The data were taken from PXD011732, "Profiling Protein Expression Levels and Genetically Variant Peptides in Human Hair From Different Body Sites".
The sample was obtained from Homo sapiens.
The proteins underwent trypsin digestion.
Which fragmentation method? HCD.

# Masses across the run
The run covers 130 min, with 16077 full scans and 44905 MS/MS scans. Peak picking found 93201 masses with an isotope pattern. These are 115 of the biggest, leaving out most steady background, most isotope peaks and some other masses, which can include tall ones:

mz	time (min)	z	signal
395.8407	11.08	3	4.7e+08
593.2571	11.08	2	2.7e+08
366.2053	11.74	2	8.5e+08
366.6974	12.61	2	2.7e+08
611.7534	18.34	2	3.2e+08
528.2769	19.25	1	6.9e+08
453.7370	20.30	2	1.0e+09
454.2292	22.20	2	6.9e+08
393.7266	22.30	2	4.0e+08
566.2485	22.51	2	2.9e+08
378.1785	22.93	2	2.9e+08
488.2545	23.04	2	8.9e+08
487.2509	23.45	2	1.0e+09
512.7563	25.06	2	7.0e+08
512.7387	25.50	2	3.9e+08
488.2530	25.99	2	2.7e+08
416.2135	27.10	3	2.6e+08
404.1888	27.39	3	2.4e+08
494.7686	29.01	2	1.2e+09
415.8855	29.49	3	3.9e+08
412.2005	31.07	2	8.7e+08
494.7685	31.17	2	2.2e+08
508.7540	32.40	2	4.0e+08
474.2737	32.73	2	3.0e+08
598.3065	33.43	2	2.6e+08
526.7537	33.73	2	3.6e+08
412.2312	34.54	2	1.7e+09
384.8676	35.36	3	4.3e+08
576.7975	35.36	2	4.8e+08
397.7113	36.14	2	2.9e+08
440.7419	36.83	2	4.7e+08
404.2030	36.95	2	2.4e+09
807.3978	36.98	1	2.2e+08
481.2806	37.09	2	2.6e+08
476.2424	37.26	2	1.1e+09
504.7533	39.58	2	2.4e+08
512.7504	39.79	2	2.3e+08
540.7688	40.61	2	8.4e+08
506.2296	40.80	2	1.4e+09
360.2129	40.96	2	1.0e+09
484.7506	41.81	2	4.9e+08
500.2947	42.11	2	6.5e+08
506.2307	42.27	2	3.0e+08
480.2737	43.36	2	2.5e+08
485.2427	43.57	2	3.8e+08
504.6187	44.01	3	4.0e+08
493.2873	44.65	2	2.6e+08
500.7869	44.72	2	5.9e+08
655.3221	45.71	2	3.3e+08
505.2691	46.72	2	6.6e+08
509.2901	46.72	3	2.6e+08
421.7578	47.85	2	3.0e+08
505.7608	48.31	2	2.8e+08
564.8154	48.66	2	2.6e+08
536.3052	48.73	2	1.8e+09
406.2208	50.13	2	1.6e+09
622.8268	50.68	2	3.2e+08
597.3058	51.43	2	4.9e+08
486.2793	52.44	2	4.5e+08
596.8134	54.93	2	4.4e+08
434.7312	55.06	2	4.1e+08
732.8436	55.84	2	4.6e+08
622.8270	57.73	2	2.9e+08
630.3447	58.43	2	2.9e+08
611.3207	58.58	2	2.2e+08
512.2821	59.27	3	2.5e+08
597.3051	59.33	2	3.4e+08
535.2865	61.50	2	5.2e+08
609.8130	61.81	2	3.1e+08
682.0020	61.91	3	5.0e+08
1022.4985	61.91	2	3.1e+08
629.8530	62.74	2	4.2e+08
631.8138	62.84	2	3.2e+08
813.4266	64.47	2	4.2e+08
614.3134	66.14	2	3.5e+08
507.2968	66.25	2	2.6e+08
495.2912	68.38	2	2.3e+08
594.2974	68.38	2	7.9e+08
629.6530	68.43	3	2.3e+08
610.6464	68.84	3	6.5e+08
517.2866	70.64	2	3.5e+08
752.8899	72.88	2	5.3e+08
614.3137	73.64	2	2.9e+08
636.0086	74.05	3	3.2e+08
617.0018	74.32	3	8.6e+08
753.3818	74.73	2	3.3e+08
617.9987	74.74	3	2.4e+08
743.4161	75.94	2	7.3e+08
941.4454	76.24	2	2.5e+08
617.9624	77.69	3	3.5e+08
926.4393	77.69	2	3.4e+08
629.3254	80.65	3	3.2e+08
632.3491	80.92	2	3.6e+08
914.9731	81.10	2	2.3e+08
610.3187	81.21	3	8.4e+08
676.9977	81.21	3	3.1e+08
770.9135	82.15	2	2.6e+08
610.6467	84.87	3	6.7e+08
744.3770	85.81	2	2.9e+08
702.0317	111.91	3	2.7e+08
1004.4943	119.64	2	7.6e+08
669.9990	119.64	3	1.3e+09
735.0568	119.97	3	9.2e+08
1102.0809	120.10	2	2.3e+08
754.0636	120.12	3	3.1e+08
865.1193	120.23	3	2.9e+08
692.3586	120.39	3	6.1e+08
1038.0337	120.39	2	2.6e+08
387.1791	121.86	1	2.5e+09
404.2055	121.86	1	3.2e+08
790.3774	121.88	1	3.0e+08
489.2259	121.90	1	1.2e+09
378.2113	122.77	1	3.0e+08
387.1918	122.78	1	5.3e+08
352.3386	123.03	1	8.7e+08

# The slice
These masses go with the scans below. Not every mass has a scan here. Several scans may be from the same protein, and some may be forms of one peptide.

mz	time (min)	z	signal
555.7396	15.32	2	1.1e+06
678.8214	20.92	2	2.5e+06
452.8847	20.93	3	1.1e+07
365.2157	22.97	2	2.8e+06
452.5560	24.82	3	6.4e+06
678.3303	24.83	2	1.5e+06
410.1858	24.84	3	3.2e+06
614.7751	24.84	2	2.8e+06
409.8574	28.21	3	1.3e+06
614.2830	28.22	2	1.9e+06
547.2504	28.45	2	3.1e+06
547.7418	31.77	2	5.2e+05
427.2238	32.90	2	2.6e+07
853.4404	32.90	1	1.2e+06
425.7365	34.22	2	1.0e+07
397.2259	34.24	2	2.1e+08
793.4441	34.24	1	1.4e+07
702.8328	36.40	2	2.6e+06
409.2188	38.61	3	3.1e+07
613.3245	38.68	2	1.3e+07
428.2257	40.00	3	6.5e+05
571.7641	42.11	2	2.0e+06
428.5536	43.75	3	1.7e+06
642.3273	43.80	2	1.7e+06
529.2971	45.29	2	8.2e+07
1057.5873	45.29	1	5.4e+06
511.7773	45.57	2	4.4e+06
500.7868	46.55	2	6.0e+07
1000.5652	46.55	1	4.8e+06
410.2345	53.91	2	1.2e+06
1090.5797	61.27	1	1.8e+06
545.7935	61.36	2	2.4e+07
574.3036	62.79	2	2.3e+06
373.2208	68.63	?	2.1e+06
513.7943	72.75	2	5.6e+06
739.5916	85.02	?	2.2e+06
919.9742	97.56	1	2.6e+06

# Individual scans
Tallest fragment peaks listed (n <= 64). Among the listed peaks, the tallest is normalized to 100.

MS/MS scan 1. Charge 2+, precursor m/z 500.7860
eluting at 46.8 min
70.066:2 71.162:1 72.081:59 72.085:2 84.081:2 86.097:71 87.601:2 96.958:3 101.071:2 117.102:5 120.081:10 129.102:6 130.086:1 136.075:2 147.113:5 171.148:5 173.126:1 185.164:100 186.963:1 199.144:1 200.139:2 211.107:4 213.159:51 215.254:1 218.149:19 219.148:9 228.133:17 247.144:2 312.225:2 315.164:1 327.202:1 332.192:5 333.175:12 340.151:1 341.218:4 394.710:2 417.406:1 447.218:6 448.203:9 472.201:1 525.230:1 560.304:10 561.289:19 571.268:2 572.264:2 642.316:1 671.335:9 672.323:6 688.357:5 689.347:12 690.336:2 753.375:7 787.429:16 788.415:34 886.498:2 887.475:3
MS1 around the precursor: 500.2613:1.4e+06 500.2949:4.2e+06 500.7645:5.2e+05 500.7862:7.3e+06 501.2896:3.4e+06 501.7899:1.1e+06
Fragment matches: y1 = 147.113 | y2 = 218.149 | y3 = 332.192 | y4 = 447.218 | y5 = 560.304 | y6 = 689.347 | y7 = 788.415 | y7 2+ = 394.710 | y8 = 887.475 | b2 = 213.159 | b3 = 312.225 | y1-H2O = 129.102 | y1-NH3 = 130.086 | y2-H2O = 200.139 | y3-NH3 = 315.164 | y6-H2O = 671.335 | y6-NH3 = 672.323 | a2 = 185.164 | int. VV-CO = 171.148 | int. VV = 199.144 | int. EIDN = 472.201 | imm(V) = 72.081 | imm(K-NH3) = 84.081 | imm(L/I) = 86.097
Candidate: LVVEIDNAK
Chance of being right: 0.99
Alternatives: none close

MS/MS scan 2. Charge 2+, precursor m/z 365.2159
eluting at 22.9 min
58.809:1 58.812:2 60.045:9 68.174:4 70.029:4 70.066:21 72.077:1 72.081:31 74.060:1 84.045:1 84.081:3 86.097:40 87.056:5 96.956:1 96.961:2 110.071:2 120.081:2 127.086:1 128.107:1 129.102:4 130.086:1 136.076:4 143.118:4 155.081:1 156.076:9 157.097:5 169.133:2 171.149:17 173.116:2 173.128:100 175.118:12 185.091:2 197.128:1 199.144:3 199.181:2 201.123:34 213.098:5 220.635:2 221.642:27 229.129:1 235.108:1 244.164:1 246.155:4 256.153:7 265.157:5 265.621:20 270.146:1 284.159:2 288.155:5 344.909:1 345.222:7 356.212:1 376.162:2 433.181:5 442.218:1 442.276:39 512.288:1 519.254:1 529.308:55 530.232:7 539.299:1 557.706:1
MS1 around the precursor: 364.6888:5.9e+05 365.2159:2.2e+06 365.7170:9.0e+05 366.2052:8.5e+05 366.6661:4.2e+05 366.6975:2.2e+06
Fragment matches: y1 = 175.118 | y2 = 246.155 | y3 = 345.222 | y4 = 442.276 | y4 2+ = 221.642 | y5 = 529.308 | y5 2+ = 265.157 | b2 = 201.123 | b3 = 288.155 | y2-NH3 = 229.129 | y5-H2O 2+ = 256.153 | b3-H2O = 270.146 | a1 = 60.045 | a2 = 173.128 | p-H2O 2+ = 356.212 | int. SP-CO = 157.097 | int. PV-CO = 169.133 | int. SP = 185.091 | int. PV = 197.128 | int. SPV = 284.159 | imm(P) = 70.066 | imm(V) = 72.081 | imm(L/I) = 86.097
Candidate: SLSPVAR
Chance of being right: 0.95
Alternatives: none close

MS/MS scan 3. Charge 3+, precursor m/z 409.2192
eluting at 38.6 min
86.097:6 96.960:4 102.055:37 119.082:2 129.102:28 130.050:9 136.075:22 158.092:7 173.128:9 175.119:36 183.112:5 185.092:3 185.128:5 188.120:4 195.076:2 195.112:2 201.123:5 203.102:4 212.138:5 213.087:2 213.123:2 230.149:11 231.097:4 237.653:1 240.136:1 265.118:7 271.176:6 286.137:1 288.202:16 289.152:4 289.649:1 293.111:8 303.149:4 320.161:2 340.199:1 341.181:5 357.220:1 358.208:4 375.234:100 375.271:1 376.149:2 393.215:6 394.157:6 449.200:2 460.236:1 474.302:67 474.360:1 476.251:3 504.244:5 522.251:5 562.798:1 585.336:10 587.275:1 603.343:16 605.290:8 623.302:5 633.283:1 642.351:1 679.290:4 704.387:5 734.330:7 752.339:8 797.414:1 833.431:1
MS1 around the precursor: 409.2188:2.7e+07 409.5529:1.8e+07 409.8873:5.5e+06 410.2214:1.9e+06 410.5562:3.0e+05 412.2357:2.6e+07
Fragment matches: y1 = 175.119 | y2 = 288.202 | y3 = 375.234 | y3 2+ = 188.120 | y4 = 474.302 | y4 2+ = 237.653 | y5 = 603.343 | y6 = 704.387 | y7 = 833.431 | y9 2+ = 562.798 | b2 = 230.149 | b3 = 393.215 | b4 = 522.251 | b5 = 623.302 | b6 = 752.339 | y1-NH3 = 158.092 | y2-NH3 = 271.176 | y3-H2O = 357.220 | y3-NH3 = 358.208 | y5-H2O = 585.336 | b2-H2O = 212.138 | b2-NH3 = 213.123 | b4-H2O = 504.244 | b5-H2O = 605.290 | b5-H2O 2+ = 303.149 | b6-H2O = 734.330 | int. SL-CO = 173.128 | int. SL-H2O = 183.112 | int. SL = 201.123 | int. ET-CO = 203.102 | int. ET-H2O = 213.087 | int. ET = 231.097 | int. YE-CO = 265.118 | int. YE = 293.111 | int. YET-H2O = 376.149 | int. YET = 394.157 | imm(L/I) = 86.097 | imm(E) = 102.055 | imm(Y) = 136.075
Candidate: TKYETEVSLR
Chance of being right: 0.99
Alternatives: none close

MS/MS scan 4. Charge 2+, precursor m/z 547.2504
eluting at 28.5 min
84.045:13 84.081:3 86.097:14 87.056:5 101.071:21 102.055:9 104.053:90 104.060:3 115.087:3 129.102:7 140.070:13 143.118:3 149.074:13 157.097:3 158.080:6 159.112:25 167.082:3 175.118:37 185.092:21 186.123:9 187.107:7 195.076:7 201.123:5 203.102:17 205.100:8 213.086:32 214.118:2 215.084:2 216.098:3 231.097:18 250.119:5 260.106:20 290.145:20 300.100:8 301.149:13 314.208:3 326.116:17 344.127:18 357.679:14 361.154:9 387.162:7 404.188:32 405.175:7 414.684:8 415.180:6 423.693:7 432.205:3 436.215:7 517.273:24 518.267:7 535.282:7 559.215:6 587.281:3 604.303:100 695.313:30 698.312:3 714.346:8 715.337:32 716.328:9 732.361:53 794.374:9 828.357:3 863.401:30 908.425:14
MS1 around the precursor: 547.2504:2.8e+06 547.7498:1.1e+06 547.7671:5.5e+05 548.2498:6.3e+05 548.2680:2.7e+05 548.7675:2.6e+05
Fragment matches: y1 = 175.118 | y2 = 290.145 | y3 = 404.188 | y4 = 517.273 | y5 = 604.303 | y6 = 732.361 | y7 = 863.401 | y7 2+ = 432.205 | b2 = 231.097 | y3-NH3 = 387.162 | y5-NH3 = 587.281 | y6-H2O = 714.346 | y6-NH3 = 715.337 | y6-H2O 2+ = 357.679 | y7-NH3 2+ = 423.693 | b2-H2O = 213.086 | b3-H2O = 344.127 | b5-H2O = 559.215 | a1 = 102.055 | a2 = 203.102 | int. SL = 201.123 | int. QS = 216.098 | int. MQ = 260.106 | int. TMQ = 361.154 | imm(E-H2O) = 84.045 | imm(L/I) = 86.097 | imm(N) = 87.056 | imm(Q) = 101.071 | imm(M) = 104.053
Candidate: ETMQSLNDR
Chance of being right: 0.99
Alternatives: none close

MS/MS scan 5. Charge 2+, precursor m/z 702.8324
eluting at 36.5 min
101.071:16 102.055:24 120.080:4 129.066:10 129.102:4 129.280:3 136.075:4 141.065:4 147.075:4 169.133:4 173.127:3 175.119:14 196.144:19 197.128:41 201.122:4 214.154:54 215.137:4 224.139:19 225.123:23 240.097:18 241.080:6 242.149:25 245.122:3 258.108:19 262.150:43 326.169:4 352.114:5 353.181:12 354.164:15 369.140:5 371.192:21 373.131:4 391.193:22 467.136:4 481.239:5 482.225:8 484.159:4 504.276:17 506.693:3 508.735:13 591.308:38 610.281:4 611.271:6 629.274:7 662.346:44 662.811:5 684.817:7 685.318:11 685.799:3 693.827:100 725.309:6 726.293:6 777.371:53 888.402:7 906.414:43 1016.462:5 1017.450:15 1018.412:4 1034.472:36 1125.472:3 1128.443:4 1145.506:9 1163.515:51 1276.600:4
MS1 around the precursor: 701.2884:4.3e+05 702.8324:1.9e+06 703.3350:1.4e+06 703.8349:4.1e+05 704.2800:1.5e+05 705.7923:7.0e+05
Fragment matches: y1 = 175.119 | y2 = 262.150 | y3 = 391.193 | y4 = 504.276 | y5 = 591.308 | y6 = 662.346 | y7 = 777.371 | y8 = 906.414 | y9 = 1034.472 | y10 = 1163.515 | y11 = 1276.600 | b2 = 242.149 | b3 = 371.192 | y2-NH3 = 245.122 | y8-H2O = 888.402 | y9-H2O = 1016.462 | y9-NH3 = 1017.450 | y9-H2O 2+ = 508.735 | y10-H2O = 1145.506 | b2-H2O = 224.139 | b2-NH3 = 225.123 | b3-H2O = 353.181 | b3-NH3 = 354.164 | b4-H2O = 481.239 | b4-NH3 = 482.225 | b5-H2O = 610.281 | b5-NH3 = 611.271 | b6-H2O = 725.309 | b6-NH3 = 726.293 | a1 = 101.071 | a2 = 214.154 | p-H2O 2+ = 693.827 | int. SL-CO = 173.127 | int. SL = 201.122 | int. EQ-H2O = 240.097 | int. EQ = 258.108 | int. QEN(+0.98) = 373.131 | imm(E) = 102.055
Candidate: QLEQEN(+0.98)ASLESR
Chance of being right: 0.99
Alternatives: none close

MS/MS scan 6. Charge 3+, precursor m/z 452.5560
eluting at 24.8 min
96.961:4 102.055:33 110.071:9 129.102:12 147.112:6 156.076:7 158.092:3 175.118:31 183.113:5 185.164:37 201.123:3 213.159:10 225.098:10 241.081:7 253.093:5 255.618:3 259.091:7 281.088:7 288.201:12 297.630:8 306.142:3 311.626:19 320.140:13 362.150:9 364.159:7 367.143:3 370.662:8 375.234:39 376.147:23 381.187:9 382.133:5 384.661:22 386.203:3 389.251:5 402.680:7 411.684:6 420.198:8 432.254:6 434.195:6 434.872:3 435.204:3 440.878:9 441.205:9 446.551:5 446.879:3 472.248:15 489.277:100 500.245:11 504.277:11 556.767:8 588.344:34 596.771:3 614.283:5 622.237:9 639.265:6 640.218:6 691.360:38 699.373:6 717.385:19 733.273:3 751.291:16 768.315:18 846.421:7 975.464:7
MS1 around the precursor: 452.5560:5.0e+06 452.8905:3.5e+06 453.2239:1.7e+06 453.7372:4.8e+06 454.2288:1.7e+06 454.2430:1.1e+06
Fragment matches: y1 = 175.118 | y2 = 288.201 | y3 = 375.234 | y4 = 489.277 | y5 = 588.344 | y6 = 717.385 | y7 = 846.421 | y8 = 975.464 | y9 2+ = 556.767 | y10 2+ = 614.283 | b3 = 381.187 | b4 2+ = 255.618 | b5 = 639.265 | b5 2+ = 320.140 | b6 = 768.315 | b6 2+ = 384.661 | b7 2+ = 434.195 | y1-NH3 = 158.092 | y4-NH3 = 472.248 | y6-H2O = 699.373 | b3-NH3 = 364.159 | b5-NH3 = 622.237 | b5-NH3 2+ = 311.626 | b6-NH3 = 751.291 | b6-NH3 2+ = 376.147 | p-H2O 3+ = 446.551 | p-NH3 3+ = 446.879 | int. SL-H2O = 183.113 | int. SL = 201.123 | int. N(+0.98)H-CO = 225.098 | int. EE-H2O = 241.081 | int. N(+0.98)H = 253.093 | int. EE = 259.091 | int. N(+0.98)HE = 382.133 | imm(E) = 102.055 | imm(H) = 110.071
Candidate: KN(+0.98)HEEEVNSLR
Chance of being right: 0.99
Alternatives: none close

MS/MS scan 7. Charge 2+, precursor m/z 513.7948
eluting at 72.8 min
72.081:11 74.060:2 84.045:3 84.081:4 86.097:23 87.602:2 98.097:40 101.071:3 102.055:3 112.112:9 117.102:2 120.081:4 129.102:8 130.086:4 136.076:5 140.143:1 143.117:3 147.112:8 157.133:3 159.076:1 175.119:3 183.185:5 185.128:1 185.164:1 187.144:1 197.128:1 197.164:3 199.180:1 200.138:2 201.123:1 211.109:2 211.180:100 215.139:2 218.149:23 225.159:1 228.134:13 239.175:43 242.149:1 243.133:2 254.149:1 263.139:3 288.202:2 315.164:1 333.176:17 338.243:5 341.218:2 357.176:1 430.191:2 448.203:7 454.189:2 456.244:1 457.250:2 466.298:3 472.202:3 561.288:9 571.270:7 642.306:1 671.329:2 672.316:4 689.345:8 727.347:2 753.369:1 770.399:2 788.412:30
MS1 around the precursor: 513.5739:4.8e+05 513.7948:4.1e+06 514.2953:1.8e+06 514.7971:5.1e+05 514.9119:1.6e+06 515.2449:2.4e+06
Against scan 1, the neutral mass is about 26.02 Da heavier. Shared peaks include that scan's y1, y2, y6 and y7. Moved by the same mass: that scan's b2 to 239.175, b3 to 338.243.
Fragment matches: y1 = 147.112 | y2 = 218.149 | y6 = 689.345 | y7 = 788.412 | b2 = 239.175 | b3 = 338.243 | y1-H2O = 129.102 | y1-NH3 = 130.086 | y2-H2O = 200.138 | y2-NH3 = 201.123 | y3-NH3 = 315.164 | y4-NH3 = 430.191 | y6-H2O = 671.329 | y6-NH3 = 672.316 | y7-H2O = 770.399 | a1 = 112.112 | a2 = 211.180 | int. EI-CO = 215.139 | int. EI = 243.133 | int. EIDN = 472.202 | imm(V) = 72.081 | imm(E-H2O) = 84.045 | imm(K-NH3) = 84.081 | imm(L/I) = 86.097 | imm(E) = 102.055
Candidate: (+26.02)-LVVEIDNAK
Chance of being right: 0.85
Alternatives: none close

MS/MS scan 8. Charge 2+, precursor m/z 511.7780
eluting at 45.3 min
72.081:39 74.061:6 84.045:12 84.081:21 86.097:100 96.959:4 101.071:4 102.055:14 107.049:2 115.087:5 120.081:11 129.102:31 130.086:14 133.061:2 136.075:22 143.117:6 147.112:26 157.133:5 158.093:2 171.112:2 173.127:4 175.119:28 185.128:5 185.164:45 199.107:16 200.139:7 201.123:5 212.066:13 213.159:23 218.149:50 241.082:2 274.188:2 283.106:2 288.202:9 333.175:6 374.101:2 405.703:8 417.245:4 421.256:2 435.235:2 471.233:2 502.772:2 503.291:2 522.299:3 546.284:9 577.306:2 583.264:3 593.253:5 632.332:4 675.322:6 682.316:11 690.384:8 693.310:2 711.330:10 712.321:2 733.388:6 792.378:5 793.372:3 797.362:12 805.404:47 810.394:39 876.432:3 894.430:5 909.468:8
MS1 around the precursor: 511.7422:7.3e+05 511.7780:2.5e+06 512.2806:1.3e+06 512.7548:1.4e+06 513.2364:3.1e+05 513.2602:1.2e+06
Compared with scan 1, the neutral mass is about 21.98 Da heavier. The peaks in common include that scan's b2, y1 and y2. Moved by the same mass, divided by the ion's charge: scan 1's y6 to 711.330, y7 to 810.394, y7 2+ to 405.703, y8 to 909.468.
Fragment matches: y1 = 147.112 | y2 = 218.149 | y6 = 711.330 | y7 = 810.394 | y7 2+ = 405.703 | y8 = 909.468 | b2 = 213.159 | b7 = 805.404 | y1-H2O = 129.102 | y1-NH3 = 130.086 | y2-H2O = 200.139 | y2-NH3 = 201.123 | y6-H2O = 693.310 | y7-H2O = 792.378 | y7-NH3 = 793.372 | a2 = 185.164 | p-H2O 2+ = 502.772 | imm(V) = 72.081 | imm(K-NH3) = 84.081 | imm(L/I) = 86.097
Candidate: LVVEIDNAK and a sodium ion in place of a proton (+21.982 Da), position not fixed by the fragments
Chance of being right: 0.85
Alternatives: LVVEINDAK with a sodium ion in place of a proton (+21.982 Da) (unlocalised) - 0.05
The peaks leave doubt about the order of one residue pair.

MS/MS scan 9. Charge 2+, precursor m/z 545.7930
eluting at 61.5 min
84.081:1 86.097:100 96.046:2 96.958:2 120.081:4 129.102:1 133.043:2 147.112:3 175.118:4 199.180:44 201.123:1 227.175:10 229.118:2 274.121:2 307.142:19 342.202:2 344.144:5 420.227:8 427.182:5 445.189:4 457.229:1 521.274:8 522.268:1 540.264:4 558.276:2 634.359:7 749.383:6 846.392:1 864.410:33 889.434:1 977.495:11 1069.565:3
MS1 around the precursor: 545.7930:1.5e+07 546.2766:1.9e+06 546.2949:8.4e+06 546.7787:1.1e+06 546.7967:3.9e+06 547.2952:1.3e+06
Fragment matches: y1 = 147.112 | y2 = 307.142 | y3 = 420.227 | y4 = 521.274 | y5 = 634.359 | y6 = 749.383 | y7 = 864.410 | y8 = 977.495 | b2 = 227.175 | b3 = 342.202 | b4 = 457.229 | y1-H2O = 129.102 | y7-H2O = 846.392 | a2 = 199.180 | int. LD-CO = 201.123 | int. LD = 229.118 | int. LC(+57.02) = 274.121 | int. LDD = 344.144 | int. DDLT = 445.189 | imm(K-NH3) = 84.081 | imm(L/I) = 86.097 | imm(C(cam)) = 133.043
Candidate: ILDDLTLC(+57.02)K
Chance of being right: 0.99
Alternatives: none close

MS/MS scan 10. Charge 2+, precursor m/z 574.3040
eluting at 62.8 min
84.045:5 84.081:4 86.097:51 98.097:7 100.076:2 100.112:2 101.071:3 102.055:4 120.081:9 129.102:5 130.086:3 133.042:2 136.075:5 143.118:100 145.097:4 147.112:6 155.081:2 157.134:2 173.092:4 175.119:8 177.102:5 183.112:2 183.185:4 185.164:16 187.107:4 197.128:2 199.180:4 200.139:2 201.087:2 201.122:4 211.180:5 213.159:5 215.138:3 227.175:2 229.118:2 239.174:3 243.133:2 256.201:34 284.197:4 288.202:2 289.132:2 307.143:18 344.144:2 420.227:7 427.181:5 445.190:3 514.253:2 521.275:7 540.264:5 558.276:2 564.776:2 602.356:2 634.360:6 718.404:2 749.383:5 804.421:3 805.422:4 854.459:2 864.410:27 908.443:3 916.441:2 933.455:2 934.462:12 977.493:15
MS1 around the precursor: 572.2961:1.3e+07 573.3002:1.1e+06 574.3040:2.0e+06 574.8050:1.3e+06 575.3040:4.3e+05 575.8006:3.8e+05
Against scan 9, this peptide measures about 57.02 Da heavier. The peaks in common include scan 9's y1, y2, y3, y4, y5, y6, y7 and y8. Shifted by that mass: that scan's b2 to 284.197, b4 to 514.253.
Fragment matches: y1 = 147.112 | y2 = 307.143 | y3 = 420.227 | y4 = 521.275 | y5 = 634.360 | y6 = 749.383 | y7 = 864.410 | y8 = 977.493 | b2 = 284.197 | b4 = 514.253 | y1-H2O = 129.102 | y1-NH3 = 130.086 | y2-H2O = 289.132 | a1 = 143.118 | a2 = 256.201 | int. LT-H2O = 197.128 | int. LD-CO = 201.122 | int. LT = 215.138 | int. LD = 229.118 | int. LDD = 344.144 | int. DDLT = 445.190 | imm(K-NH3) = 84.081 | imm(L/I) = 86.097 | imm(C(cam)) = 133.042
Candidate: (+57.02)-ILDDLTLC(+57.02)K
Chance of being right: 0.90
Alternatives: none close

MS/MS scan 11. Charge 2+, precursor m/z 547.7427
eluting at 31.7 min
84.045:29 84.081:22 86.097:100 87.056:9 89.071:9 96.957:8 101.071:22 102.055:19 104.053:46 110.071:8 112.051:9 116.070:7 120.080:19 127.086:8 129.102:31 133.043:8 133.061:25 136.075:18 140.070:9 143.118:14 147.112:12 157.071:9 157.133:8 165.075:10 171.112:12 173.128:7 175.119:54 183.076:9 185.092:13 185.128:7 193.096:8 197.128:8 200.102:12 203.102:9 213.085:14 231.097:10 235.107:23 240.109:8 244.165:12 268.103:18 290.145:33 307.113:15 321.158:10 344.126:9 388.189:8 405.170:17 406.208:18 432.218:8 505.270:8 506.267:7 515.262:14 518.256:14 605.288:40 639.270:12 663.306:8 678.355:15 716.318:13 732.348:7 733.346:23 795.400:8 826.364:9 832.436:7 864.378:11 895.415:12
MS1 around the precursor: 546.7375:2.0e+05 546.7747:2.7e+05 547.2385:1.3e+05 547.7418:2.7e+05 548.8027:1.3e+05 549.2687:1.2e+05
Compared with scan 4, this peptide measures about 0.98 Da heavier. Recurring here: that scan's b2, y1 and y2. Shifted by that mass: scan 4's y3 to 405.170, y4 to 518.256, y5 to 605.288, y6 to 733.346, y7 to 864.378.
Fragment matches: y1 = 175.119 | y2 = 290.145 | y3 = 405.170 | y4 = 518.256 | y5 = 605.288 | y6 = 733.346 | y7 = 864.378 | b2 = 231.097 | y6-NH3 = 716.318 | b2-H2O = 213.085 | b3-H2O = 344.126 | a1 = 102.055 | a2 = 203.102 | imm(E-H2O) = 84.045 | imm(L/I) = 86.097 | imm(Q) = 101.071 | imm(M) = 104.053
Candidate: ETMQSLN(+0.98)DR
Chance of being right: 0.99
Alternatives: none close

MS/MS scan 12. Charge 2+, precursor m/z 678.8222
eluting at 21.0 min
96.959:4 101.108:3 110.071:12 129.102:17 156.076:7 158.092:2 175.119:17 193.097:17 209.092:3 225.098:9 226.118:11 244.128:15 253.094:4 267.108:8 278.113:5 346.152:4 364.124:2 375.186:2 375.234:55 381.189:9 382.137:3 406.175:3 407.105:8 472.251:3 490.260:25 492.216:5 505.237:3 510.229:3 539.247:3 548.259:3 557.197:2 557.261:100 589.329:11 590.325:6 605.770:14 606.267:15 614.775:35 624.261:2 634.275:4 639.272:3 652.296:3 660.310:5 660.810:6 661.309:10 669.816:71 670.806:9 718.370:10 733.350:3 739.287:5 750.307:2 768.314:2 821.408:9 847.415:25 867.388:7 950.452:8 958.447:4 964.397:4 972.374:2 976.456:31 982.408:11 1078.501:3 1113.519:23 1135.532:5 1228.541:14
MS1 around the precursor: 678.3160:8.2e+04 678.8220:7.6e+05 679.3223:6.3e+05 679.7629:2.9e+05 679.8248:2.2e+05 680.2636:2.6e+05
Relative to scan 6, this peptide measures about 0.98 Da heavier. The peaks in common include that scan's b3, b5, b6, y1 and y3. Shifted by that mass: scan 6's y4 to 490.260, y5 to 589.329, y6 to 718.370, y7 to 847.415, y8 to 976.456.
Fragment matches: y1 = 175.119 | y3 = 375.234 | y4 = 490.260 | y5 = 589.329 | y6 = 718.370 | y7 = 847.415 | y8 = 976.456 | y9 = 1113.519 | y9 2+ = 557.261 | y10 = 1228.541 | y10 2+ = 614.775 | b2 = 244.128 | b3 = 381.189 | b4 = 510.229 | b5 = 639.272 | b6 = 768.314 | b7 = 867.388 | b8 = 982.408 | y1-NH3 = 158.092 | y4-H2O = 472.251 | y8-H2O = 958.447 | y9-H2O 2+ = 548.259 | y10-H2O 2+ = 605.770 | y10-NH3 2+ = 606.267 | b2-H2O = 226.118 | b4-H2O = 492.216 | b6-H2O = 750.307 | b8-H2O = 964.397 | a1 = 101.108 | p-H2O 2+ = 669.816 | int. N(+0.98)H-CO = 225.098 | int. N(+0.98)H = 253.094 | int. HE = 267.108 | int. N(+0.98)HE-H2O = 364.124 | int. N(+0.98)HE = 382.137 | imm(H) = 110.071
Candidate: KN(+0.98)HEEEVN(+0.98)SLR
Chance of being right: 0.99
Alternatives: none close

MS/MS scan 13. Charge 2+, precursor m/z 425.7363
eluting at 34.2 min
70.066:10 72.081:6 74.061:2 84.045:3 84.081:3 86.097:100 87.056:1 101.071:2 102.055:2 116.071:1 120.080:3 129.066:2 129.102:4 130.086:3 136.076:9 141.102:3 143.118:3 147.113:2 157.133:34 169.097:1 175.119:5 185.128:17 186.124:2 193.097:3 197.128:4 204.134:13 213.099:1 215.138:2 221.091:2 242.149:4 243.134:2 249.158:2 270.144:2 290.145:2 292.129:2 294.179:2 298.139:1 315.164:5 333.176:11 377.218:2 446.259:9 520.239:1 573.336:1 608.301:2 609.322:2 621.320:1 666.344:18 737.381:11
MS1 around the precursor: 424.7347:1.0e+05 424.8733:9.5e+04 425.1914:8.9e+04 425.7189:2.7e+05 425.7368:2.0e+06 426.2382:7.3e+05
Fragment matches: y1 = 147.113 | y2 = 333.176 | y3 = 446.259 | y4 = 609.322 | y5 = 666.344 | y6 = 737.381 | b2 = 185.128 | b3 = 242.149 | y1-H2O = 129.102 | y1-NH3 = 130.086 | y2-H2O = 315.164 | a2 = 157.133 | int. AG-CO = 101.071 | int. AG = 129.066 | int. GY-CO = 193.097 | int. GY = 221.091 | int. AGY = 292.129 | int. GYLE(+57.02) = 520.239 | imm(K-NH3) = 84.081 | imm(L/I) = 86.097 | imm(Y) = 136.076
Candidate: LAGYLE(+57.02)K
Chance of being right: 0.70
Alternatives: none close

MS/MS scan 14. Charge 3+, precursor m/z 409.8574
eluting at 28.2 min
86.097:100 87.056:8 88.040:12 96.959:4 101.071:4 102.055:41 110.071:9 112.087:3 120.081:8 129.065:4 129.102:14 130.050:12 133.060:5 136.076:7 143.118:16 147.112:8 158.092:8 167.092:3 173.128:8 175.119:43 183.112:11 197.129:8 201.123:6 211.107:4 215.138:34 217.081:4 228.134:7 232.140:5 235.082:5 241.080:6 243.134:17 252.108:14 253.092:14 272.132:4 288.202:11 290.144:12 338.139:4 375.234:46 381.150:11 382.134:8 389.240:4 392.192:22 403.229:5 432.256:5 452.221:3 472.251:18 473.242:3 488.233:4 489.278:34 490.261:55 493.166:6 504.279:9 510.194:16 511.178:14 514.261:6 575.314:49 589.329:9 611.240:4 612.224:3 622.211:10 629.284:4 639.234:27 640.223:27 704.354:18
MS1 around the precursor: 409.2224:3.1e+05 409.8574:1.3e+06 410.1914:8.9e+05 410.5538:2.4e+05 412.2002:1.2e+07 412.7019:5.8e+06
Compared with scan 6, this peptide measures about 128.10 Da lighter. Shared peaks include that scan's y1, y2 and y3.
Fragment matches: y1 = 175.119 | y2 = 288.202 | y3 = 375.234 | y4 = 490.261 | y5 = 589.329 | b2 = 252.108 | b3 = 381.150 | b4 = 510.194 | b5 = 639.234 | y1-NH3 = 158.092 | y4-H2O = 472.251 | b2-NH3 = 235.082 | b4-NH3 = 493.166 | b5-NH3 = 622.211 | a1 = 87.056 | a5 = 611.240 | int. SL-CO = 173.128 | int. SL-H2O = 183.112 | int. SL = 201.123 | imm(L/I) = 86.097 | imm(E) = 102.055 | imm(H) = 110.071 | imm(R-NH3) = 112.087
Candidate: NHEEEVN(+0.98)SLR
Chance of being right: 0.98
Alternatives: none close

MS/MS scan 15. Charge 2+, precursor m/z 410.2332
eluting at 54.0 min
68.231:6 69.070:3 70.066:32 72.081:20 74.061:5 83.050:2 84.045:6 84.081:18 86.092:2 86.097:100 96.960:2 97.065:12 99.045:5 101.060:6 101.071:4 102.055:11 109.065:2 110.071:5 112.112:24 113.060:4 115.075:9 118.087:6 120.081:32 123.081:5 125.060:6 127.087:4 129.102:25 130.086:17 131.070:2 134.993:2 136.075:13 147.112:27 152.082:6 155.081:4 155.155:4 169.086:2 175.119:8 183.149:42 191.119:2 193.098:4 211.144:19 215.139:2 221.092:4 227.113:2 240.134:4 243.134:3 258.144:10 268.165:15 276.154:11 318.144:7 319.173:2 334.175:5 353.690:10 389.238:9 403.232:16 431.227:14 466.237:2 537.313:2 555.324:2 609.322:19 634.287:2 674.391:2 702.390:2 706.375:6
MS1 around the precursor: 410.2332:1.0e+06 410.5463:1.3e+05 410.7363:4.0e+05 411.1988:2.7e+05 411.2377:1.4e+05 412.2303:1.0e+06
Fragment matches: no assignments
Candidate: no confident match

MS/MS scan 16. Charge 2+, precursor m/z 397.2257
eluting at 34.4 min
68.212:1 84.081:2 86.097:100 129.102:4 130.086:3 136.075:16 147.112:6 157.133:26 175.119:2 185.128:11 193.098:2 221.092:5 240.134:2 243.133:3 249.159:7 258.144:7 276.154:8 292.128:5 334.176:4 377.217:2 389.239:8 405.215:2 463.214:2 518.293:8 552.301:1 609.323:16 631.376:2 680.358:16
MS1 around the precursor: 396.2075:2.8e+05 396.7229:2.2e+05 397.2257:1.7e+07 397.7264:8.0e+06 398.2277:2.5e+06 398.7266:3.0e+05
Fragment matches: y1 = 147.112 | y2 = 276.154 | y3 = 389.239 | y4 = 552.301 | y5 = 609.323 | y6 = 680.358 | b2 = 185.128 | b4 = 405.215 | b5 = 518.293 | y1-H2O = 129.102 | y1-NH3 = 130.086 | y2-H2O = 258.144 | a2 = 157.133 | a4 = 377.217 | int. GY-CO = 193.098 | int. GY = 221.092 | int. LE = 243.133 | int. AGY = 292.128 | int. GYL = 334.176 | int. GYLE = 463.214 | imm(K-NH3) = 84.081 | imm(L/I) = 86.097 | imm(Y) = 136.075
Candidate: LAGYLEK
Chance of being right: 0.99
Alternatives: none close

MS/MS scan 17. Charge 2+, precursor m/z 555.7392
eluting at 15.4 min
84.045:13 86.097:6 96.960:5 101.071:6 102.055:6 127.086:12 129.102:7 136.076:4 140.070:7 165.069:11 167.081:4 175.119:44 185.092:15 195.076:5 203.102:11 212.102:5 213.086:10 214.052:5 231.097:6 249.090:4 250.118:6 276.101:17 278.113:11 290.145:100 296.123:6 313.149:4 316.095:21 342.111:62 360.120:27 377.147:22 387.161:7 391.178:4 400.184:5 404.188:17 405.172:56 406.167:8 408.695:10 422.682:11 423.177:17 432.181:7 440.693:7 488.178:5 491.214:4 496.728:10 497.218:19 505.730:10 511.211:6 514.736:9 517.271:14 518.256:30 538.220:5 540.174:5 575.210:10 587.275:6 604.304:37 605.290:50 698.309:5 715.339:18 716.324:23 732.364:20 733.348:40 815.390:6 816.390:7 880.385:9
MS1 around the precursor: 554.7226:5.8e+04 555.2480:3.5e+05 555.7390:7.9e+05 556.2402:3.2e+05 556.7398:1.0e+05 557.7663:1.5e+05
Compared with scan 11, the neutral mass is about 15.99 Da heavier. The peaks in common include scan 11's b2, y1, y2, y3, y4, y5 and y6. Shifted by that mass: that scan's y7 to 880.385.
Fragment matches: y1 = 175.119 | y2 = 290.145 | y3 = 405.172 | y4 = 518.256 | y5 = 605.290 | y6 = 733.348 | y7 = 880.385 | y7 2+ = 440.693 | y8 2+ = 491.214 | b2 = 231.097 | y3-H2O = 387.161 | y5-H2O = 587.275 | y6-H2O = 715.339 | y6-NH3 = 716.324 | y7-CH4SO 2+ = 408.695 | y7-NH3 2+ = 432.181 | b2-H2O = 213.086 | b3-H2O = 360.120 | b4-H2O = 488.178 | b5-H2O = 575.210 | a1 = 102.055 | a2 = 203.102 | int. TM(+15.99) = 249.090 | int. M(+15.99)Q = 276.101 | int. TM(+15.99)Q = 377.147 | imm(E-H2O) = 84.045 | imm(L/I) = 86.097 | imm(Q) = 101.071
Candidate: ETM(+15.99)QSLN(+0.98)DR
Chance of being right: 0.95
Alternatives: none close

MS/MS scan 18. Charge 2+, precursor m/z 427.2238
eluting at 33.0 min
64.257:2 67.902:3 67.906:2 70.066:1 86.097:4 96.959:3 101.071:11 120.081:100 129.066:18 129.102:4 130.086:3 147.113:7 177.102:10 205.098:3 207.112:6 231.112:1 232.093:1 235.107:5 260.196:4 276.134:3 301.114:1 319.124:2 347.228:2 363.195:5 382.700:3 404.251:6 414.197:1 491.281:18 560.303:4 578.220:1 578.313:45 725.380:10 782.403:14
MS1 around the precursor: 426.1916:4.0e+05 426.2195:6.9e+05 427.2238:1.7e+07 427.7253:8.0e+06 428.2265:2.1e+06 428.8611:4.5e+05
Fragment matches: y1 = 147.113 | y2 = 260.196 | y3 = 347.228 | y4 = 404.251 | y5 = 491.281 | y6 = 578.313 | y7 = 725.380 | y7 2+ = 363.195 | y8 = 782.403 | b2 = 129.066 | b3 = 276.134 | y1-H2O = 129.102 | y1-NH3 = 130.086 | y6-H2O = 560.303 | y8-H2O 2+ = 382.700 | a2 = 101.071 | int. GF-CO = 177.102 | int. GF = 205.098 | int. FS-CO = 207.112 | int. SSG = 232.093 | int. FS = 235.107 | int. SSGS = 319.124 | imm(L/I) = 86.097 | imm(F) = 120.081
Candidate: AGFSSGSLK
Chance of being right: 0.99
Alternatives: none close

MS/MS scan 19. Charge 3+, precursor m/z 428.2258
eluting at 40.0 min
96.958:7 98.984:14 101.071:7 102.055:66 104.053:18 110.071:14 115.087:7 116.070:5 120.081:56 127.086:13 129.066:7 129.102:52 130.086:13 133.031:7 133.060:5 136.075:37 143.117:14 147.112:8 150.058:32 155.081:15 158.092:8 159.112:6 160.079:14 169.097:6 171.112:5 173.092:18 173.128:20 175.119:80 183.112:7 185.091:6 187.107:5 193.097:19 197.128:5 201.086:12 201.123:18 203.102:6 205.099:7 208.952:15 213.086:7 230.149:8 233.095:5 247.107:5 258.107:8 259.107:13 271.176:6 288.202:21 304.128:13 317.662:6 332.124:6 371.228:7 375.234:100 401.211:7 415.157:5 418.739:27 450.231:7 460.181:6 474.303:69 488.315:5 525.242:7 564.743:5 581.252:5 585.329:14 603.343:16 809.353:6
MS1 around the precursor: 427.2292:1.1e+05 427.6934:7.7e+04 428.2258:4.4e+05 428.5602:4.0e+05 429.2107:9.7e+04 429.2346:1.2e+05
Fragment matches: y1 = 175.119 | y2 = 288.202 | y3 = 375.234 | y4 = 474.303 | y5 = 603.343 | b3 = 450.231 | y1-NH3 = 158.092 | y2-NH3 = 271.176 | y5-H2O = 585.329 | imm(E) = 102.055 | imm(Y) = 136.075
Candidate: (+57.02)-TKYETEVSLR
Chance of being right: 0.45
Alternatives: TKYE(+57.02)TEVSLR - 0.10; TK(+57.02)YETEVSLR - 0.05
Localization is not certain.

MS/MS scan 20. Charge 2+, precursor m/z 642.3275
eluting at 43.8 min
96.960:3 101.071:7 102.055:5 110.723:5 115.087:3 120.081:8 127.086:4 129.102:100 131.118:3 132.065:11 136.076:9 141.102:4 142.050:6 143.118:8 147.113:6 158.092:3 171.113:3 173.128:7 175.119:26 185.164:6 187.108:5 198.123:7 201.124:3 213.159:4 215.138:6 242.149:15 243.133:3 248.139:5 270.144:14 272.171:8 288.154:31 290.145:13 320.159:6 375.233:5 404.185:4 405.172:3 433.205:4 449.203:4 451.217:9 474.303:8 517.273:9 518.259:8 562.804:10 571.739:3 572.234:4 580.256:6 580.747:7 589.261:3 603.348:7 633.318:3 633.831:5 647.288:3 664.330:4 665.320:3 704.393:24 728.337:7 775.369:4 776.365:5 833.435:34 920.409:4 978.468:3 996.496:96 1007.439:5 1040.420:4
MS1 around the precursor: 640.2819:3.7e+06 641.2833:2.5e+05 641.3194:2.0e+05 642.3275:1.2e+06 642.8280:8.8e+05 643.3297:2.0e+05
Against scan 3, the neutral mass is about 58.00 Da heavier. The peaks in common include scan 3's y1, y3, y4, y5, y6 and y7. Moved by the same mass: that scan's b2 to 288.154, b3 to 451.217, b4 to 580.256.
Fragment matches: y1 = 175.119 | y3 = 375.233 | y4 = 474.303 | y5 = 603.348 | y6 = 704.393 | y7 = 833.435 | y8 = 996.496 | b2 = 288.154 | b3 = 451.217 | b4 = 580.256 | y1-NH3 = 158.092 | b2-H2O = 270.144 | b3-H2O = 433.205 | p-H2O 2+ = 633.318 | int. SL-CO = 173.128 | int. VS = 187.108 | int. SL = 201.124 | imm(E) = 102.055 | imm(Y) = 136.076
Candidate: TK(+58.01)YETEVSLR
Chance of being right: 0.60
Alternatives: (+58.01)-TKYETEVSLR - 0.05
Localization is not certain.

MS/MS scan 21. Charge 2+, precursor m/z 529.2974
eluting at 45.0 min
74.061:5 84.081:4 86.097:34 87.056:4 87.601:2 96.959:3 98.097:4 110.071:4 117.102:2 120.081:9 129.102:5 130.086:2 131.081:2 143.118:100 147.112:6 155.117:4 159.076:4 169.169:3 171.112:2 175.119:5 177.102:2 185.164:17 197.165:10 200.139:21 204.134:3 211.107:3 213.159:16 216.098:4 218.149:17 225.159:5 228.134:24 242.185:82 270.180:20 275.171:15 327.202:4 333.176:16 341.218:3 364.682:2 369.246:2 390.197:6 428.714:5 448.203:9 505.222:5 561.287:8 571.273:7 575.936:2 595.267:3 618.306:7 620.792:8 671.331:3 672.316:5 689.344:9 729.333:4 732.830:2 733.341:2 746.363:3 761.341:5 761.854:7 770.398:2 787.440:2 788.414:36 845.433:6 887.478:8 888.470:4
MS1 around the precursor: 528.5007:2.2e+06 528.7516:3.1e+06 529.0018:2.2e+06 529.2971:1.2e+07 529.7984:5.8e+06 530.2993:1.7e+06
Against scan 1, this peptide measures about 57.02 Da heavier. Shared peaks include that scan's y1, y2, y6, y7 and y8. Shifted by that mass: scan 1's b2 to 270.180, b3 to 369.246.
Fragment matches: y1 = 147.112 | y2 = 218.149 | y6 = 689.344 | y7 = 788.414 | y8 = 887.478 | b1 = 171.112 | b2 = 270.180 | b3 = 369.246 | y1-H2O = 129.102 | y1-NH3 = 130.086 | y2-H2O = 200.139 | y6-H2O = 671.331 | y6-NH3 = 672.316 | y7-H2O = 770.398 | a1 = 143.118 | a2 = 242.185 | imm(K-NH3) = 84.081 | imm(L/I) = 86.097 | imm(N) = 87.056
Candidate: (+57.02)-LVVEIDNAK
Chance of being right: 0.85
Alternatives: none close

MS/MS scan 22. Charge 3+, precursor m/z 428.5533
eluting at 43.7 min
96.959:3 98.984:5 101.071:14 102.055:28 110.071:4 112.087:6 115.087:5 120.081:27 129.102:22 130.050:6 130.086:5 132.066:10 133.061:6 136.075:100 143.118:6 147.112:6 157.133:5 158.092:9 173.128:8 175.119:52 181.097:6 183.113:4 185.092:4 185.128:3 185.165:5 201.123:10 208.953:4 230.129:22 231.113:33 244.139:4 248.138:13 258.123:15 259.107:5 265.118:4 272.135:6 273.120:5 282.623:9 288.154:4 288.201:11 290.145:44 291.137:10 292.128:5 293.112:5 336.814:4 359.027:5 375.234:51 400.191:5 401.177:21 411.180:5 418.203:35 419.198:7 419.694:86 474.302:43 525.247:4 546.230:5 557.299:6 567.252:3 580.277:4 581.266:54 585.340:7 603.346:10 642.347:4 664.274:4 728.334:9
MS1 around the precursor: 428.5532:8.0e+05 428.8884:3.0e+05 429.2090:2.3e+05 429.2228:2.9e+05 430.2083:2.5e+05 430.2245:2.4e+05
Against scan 3, the neutral mass is about 58.00 Da heavier. Recurring here: scan 3's y1, y2, y3, y4 and y5. Moved by the same mass: that scan's b2 to 288.154.
Fragment matches: y1 = 175.119 | y2 = 288.201 | y3 = 375.234 | y4 = 474.302 | y5 = 603.346 | b2 = 288.154 | y1-NH3 = 158.092 | b5-NH3 = 664.274 | imm(E) = 102.055 | imm(R-NH3) = 112.087 | imm(Y) = 136.075
Candidate: TK(+58.01)YETEVSLR
Chance of being right: 0.75
Alternatives: none close

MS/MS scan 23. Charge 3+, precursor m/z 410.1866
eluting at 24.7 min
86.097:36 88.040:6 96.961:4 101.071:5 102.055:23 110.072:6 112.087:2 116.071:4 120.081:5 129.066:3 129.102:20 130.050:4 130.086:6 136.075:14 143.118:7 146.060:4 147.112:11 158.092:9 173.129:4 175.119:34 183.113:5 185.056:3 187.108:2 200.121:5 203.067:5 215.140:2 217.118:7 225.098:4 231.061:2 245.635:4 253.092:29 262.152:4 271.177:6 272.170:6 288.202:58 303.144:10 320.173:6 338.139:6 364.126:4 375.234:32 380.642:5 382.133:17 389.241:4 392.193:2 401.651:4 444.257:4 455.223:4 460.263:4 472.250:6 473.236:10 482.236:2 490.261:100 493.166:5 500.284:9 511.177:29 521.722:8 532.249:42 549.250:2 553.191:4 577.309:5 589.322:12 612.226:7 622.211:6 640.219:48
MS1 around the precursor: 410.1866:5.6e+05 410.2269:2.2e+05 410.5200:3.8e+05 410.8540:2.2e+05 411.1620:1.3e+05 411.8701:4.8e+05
Relative to scan 14, this peptide measures about 0.99 Da heavier. Shared peaks include that scan's y1, y2, y3 and y4. Shifted by that mass: that scan's b2 to 253.092, b3 to 382.133, b4 to 511.177, b5 to 640.219.
Fragment matches: y1 = 175.119 | y2 = 288.202 | y3 = 375.234 | y4 = 490.261 | y4 2+ = 245.635 | b2 = 253.092 | b3 = 382.133 | b4 = 511.177 | b5 = 640.219 | y1-NH3 = 158.092 | y2-NH3 = 271.177 | y4-H2O = 472.250 | y4-NH3 = 473.236 | b3-H2O = 364.126 | b4-H2O = 493.166 | b5-H2O = 622.211 | a1 = 88.040 | a2 = 225.098 | a5 = 612.226 | int. N(+0.98)S-H2O = 185.056 | int. N(+0.98)S = 203.067 | imm(L/I) = 86.097 | imm(E) = 102.055 | imm(H) = 110.072 | imm(R-NH3) = 112.087
Candidate: N(+0.98)HEEEVN(+0.98)SLR
Chance of being right: 0.99
Alternatives: none close

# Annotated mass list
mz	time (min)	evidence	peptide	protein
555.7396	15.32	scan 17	ETM(+15.99)QSLN(+0.98)DR	KRT35 (or a close relative)
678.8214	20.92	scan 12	KN(+0.98)HEEEVN(+0.98)SLR	KRT35 (or a close relative)
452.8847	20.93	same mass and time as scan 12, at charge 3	KN(+0.98)HEEEVN(+0.98)SLR	KRT35 (or a close relative)
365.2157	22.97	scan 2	SLSPVAR	KRT35 (or a close relative)
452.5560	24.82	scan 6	KN(+0.98)HEEEVNSLR	KRT35 (or a close relative)
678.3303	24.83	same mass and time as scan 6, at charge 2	KN(+0.98)HEEEVNSLR	KRT35 (or a close relative)
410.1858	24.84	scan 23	N(+0.98)HEEEVN(+0.98)SLR	KRT35 (or a close relative)
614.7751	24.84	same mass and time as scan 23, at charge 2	N(+0.98)HEEEVN(+0.98)SLR	KRT35 (or a close relative)
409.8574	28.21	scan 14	NHEEEVN(+0.98)SLR	KRT35 (or a close relative)
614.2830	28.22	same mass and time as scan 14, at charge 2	NHEEEVN(+0.98)SLR	KRT35 (or a close relative)
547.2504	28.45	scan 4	ETMQSLNDR	KRT35 (or a close relative)
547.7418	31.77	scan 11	ETMQSLN(+0.98)DR	KRT35 (or a close relative)
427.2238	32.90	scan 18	AGFSSGSLK	KRT35 (or a close relative)
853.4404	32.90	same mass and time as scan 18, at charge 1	AGFSSGSLK	KRT35 (or a close relative)
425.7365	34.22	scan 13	LAGYLE(+57.02)K (uncertain)	KRT35 (or a close relative), if the peptide is right
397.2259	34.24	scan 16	LAGYLEK	KRT35 (or a close relative)
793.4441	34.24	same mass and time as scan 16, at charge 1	LAGYLEK	KRT35 (or a close relative)
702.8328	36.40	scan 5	QLEQEN(+0.98)ASLESR	KRT35 (or a close relative)
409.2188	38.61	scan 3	TKYETEVSLR	KRT35 (or a close relative)
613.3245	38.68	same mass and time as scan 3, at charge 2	TKYETEVSLR	KRT35 (or a close relative)
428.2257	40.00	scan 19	(+57.02)-TKYETEVSLR (only a guess)	KRT35 (or a close relative), if the peptide is right
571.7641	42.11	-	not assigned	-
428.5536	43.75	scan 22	TK(+58.01)YETEVSLR (uncertain)	KRT35 (or a close relative), if the peptide is right
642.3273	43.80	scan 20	TK(+58.01)YETEVSLR (uncertain)	KRT35 (or a close relative), if the peptide is right
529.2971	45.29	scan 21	(+57.02)-LVVEIDNAK	KRT35 (or a close relative)
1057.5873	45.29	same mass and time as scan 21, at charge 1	(+57.02)-LVVEIDNAK	KRT35 (or a close relative)
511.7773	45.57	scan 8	LVVEIDNAK, carrying a sodium ion in place of a proton (+21.982 Da) at an undetermined site	KRT35 (or a close relative)
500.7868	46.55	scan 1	LVVEIDNAK	KRT35 (or a close relative)
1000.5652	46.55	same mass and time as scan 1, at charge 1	LVVEIDNAK	KRT35 (or a close relative)
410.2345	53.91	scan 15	not assigned	-
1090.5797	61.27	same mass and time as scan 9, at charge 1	ILDDLTLC(+57.02)K	KRT35 (or a close relative)
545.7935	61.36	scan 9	ILDDLTLC(+57.02)K	KRT35 (or a close relative)
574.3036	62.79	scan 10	(+57.02)-ILDDLTLC(+57.02)K	KRT35 (or a close relative)
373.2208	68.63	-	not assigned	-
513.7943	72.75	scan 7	(+26.02)-LVVEIDNAK	KRT35 (or a close relative)
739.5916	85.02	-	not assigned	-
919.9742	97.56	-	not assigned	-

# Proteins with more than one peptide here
- Scans 1, 2, 3, 4, 5, 6, 7, 8, 9, 10, 11, 12, 14, 16, 17, 18, 21 and 23: 10 peptides of Keratin, type I cuticular Ha5 (KRT35, Q92764). These scans cover residues 8-16, 41-47, 99-114, 117-128, 168-176, 184-193, 206-214 and 233-243 of its 455 residues. 2 of the peptides could also come from a close relative. Scans 13, 19, 20 and 22 may belong here too.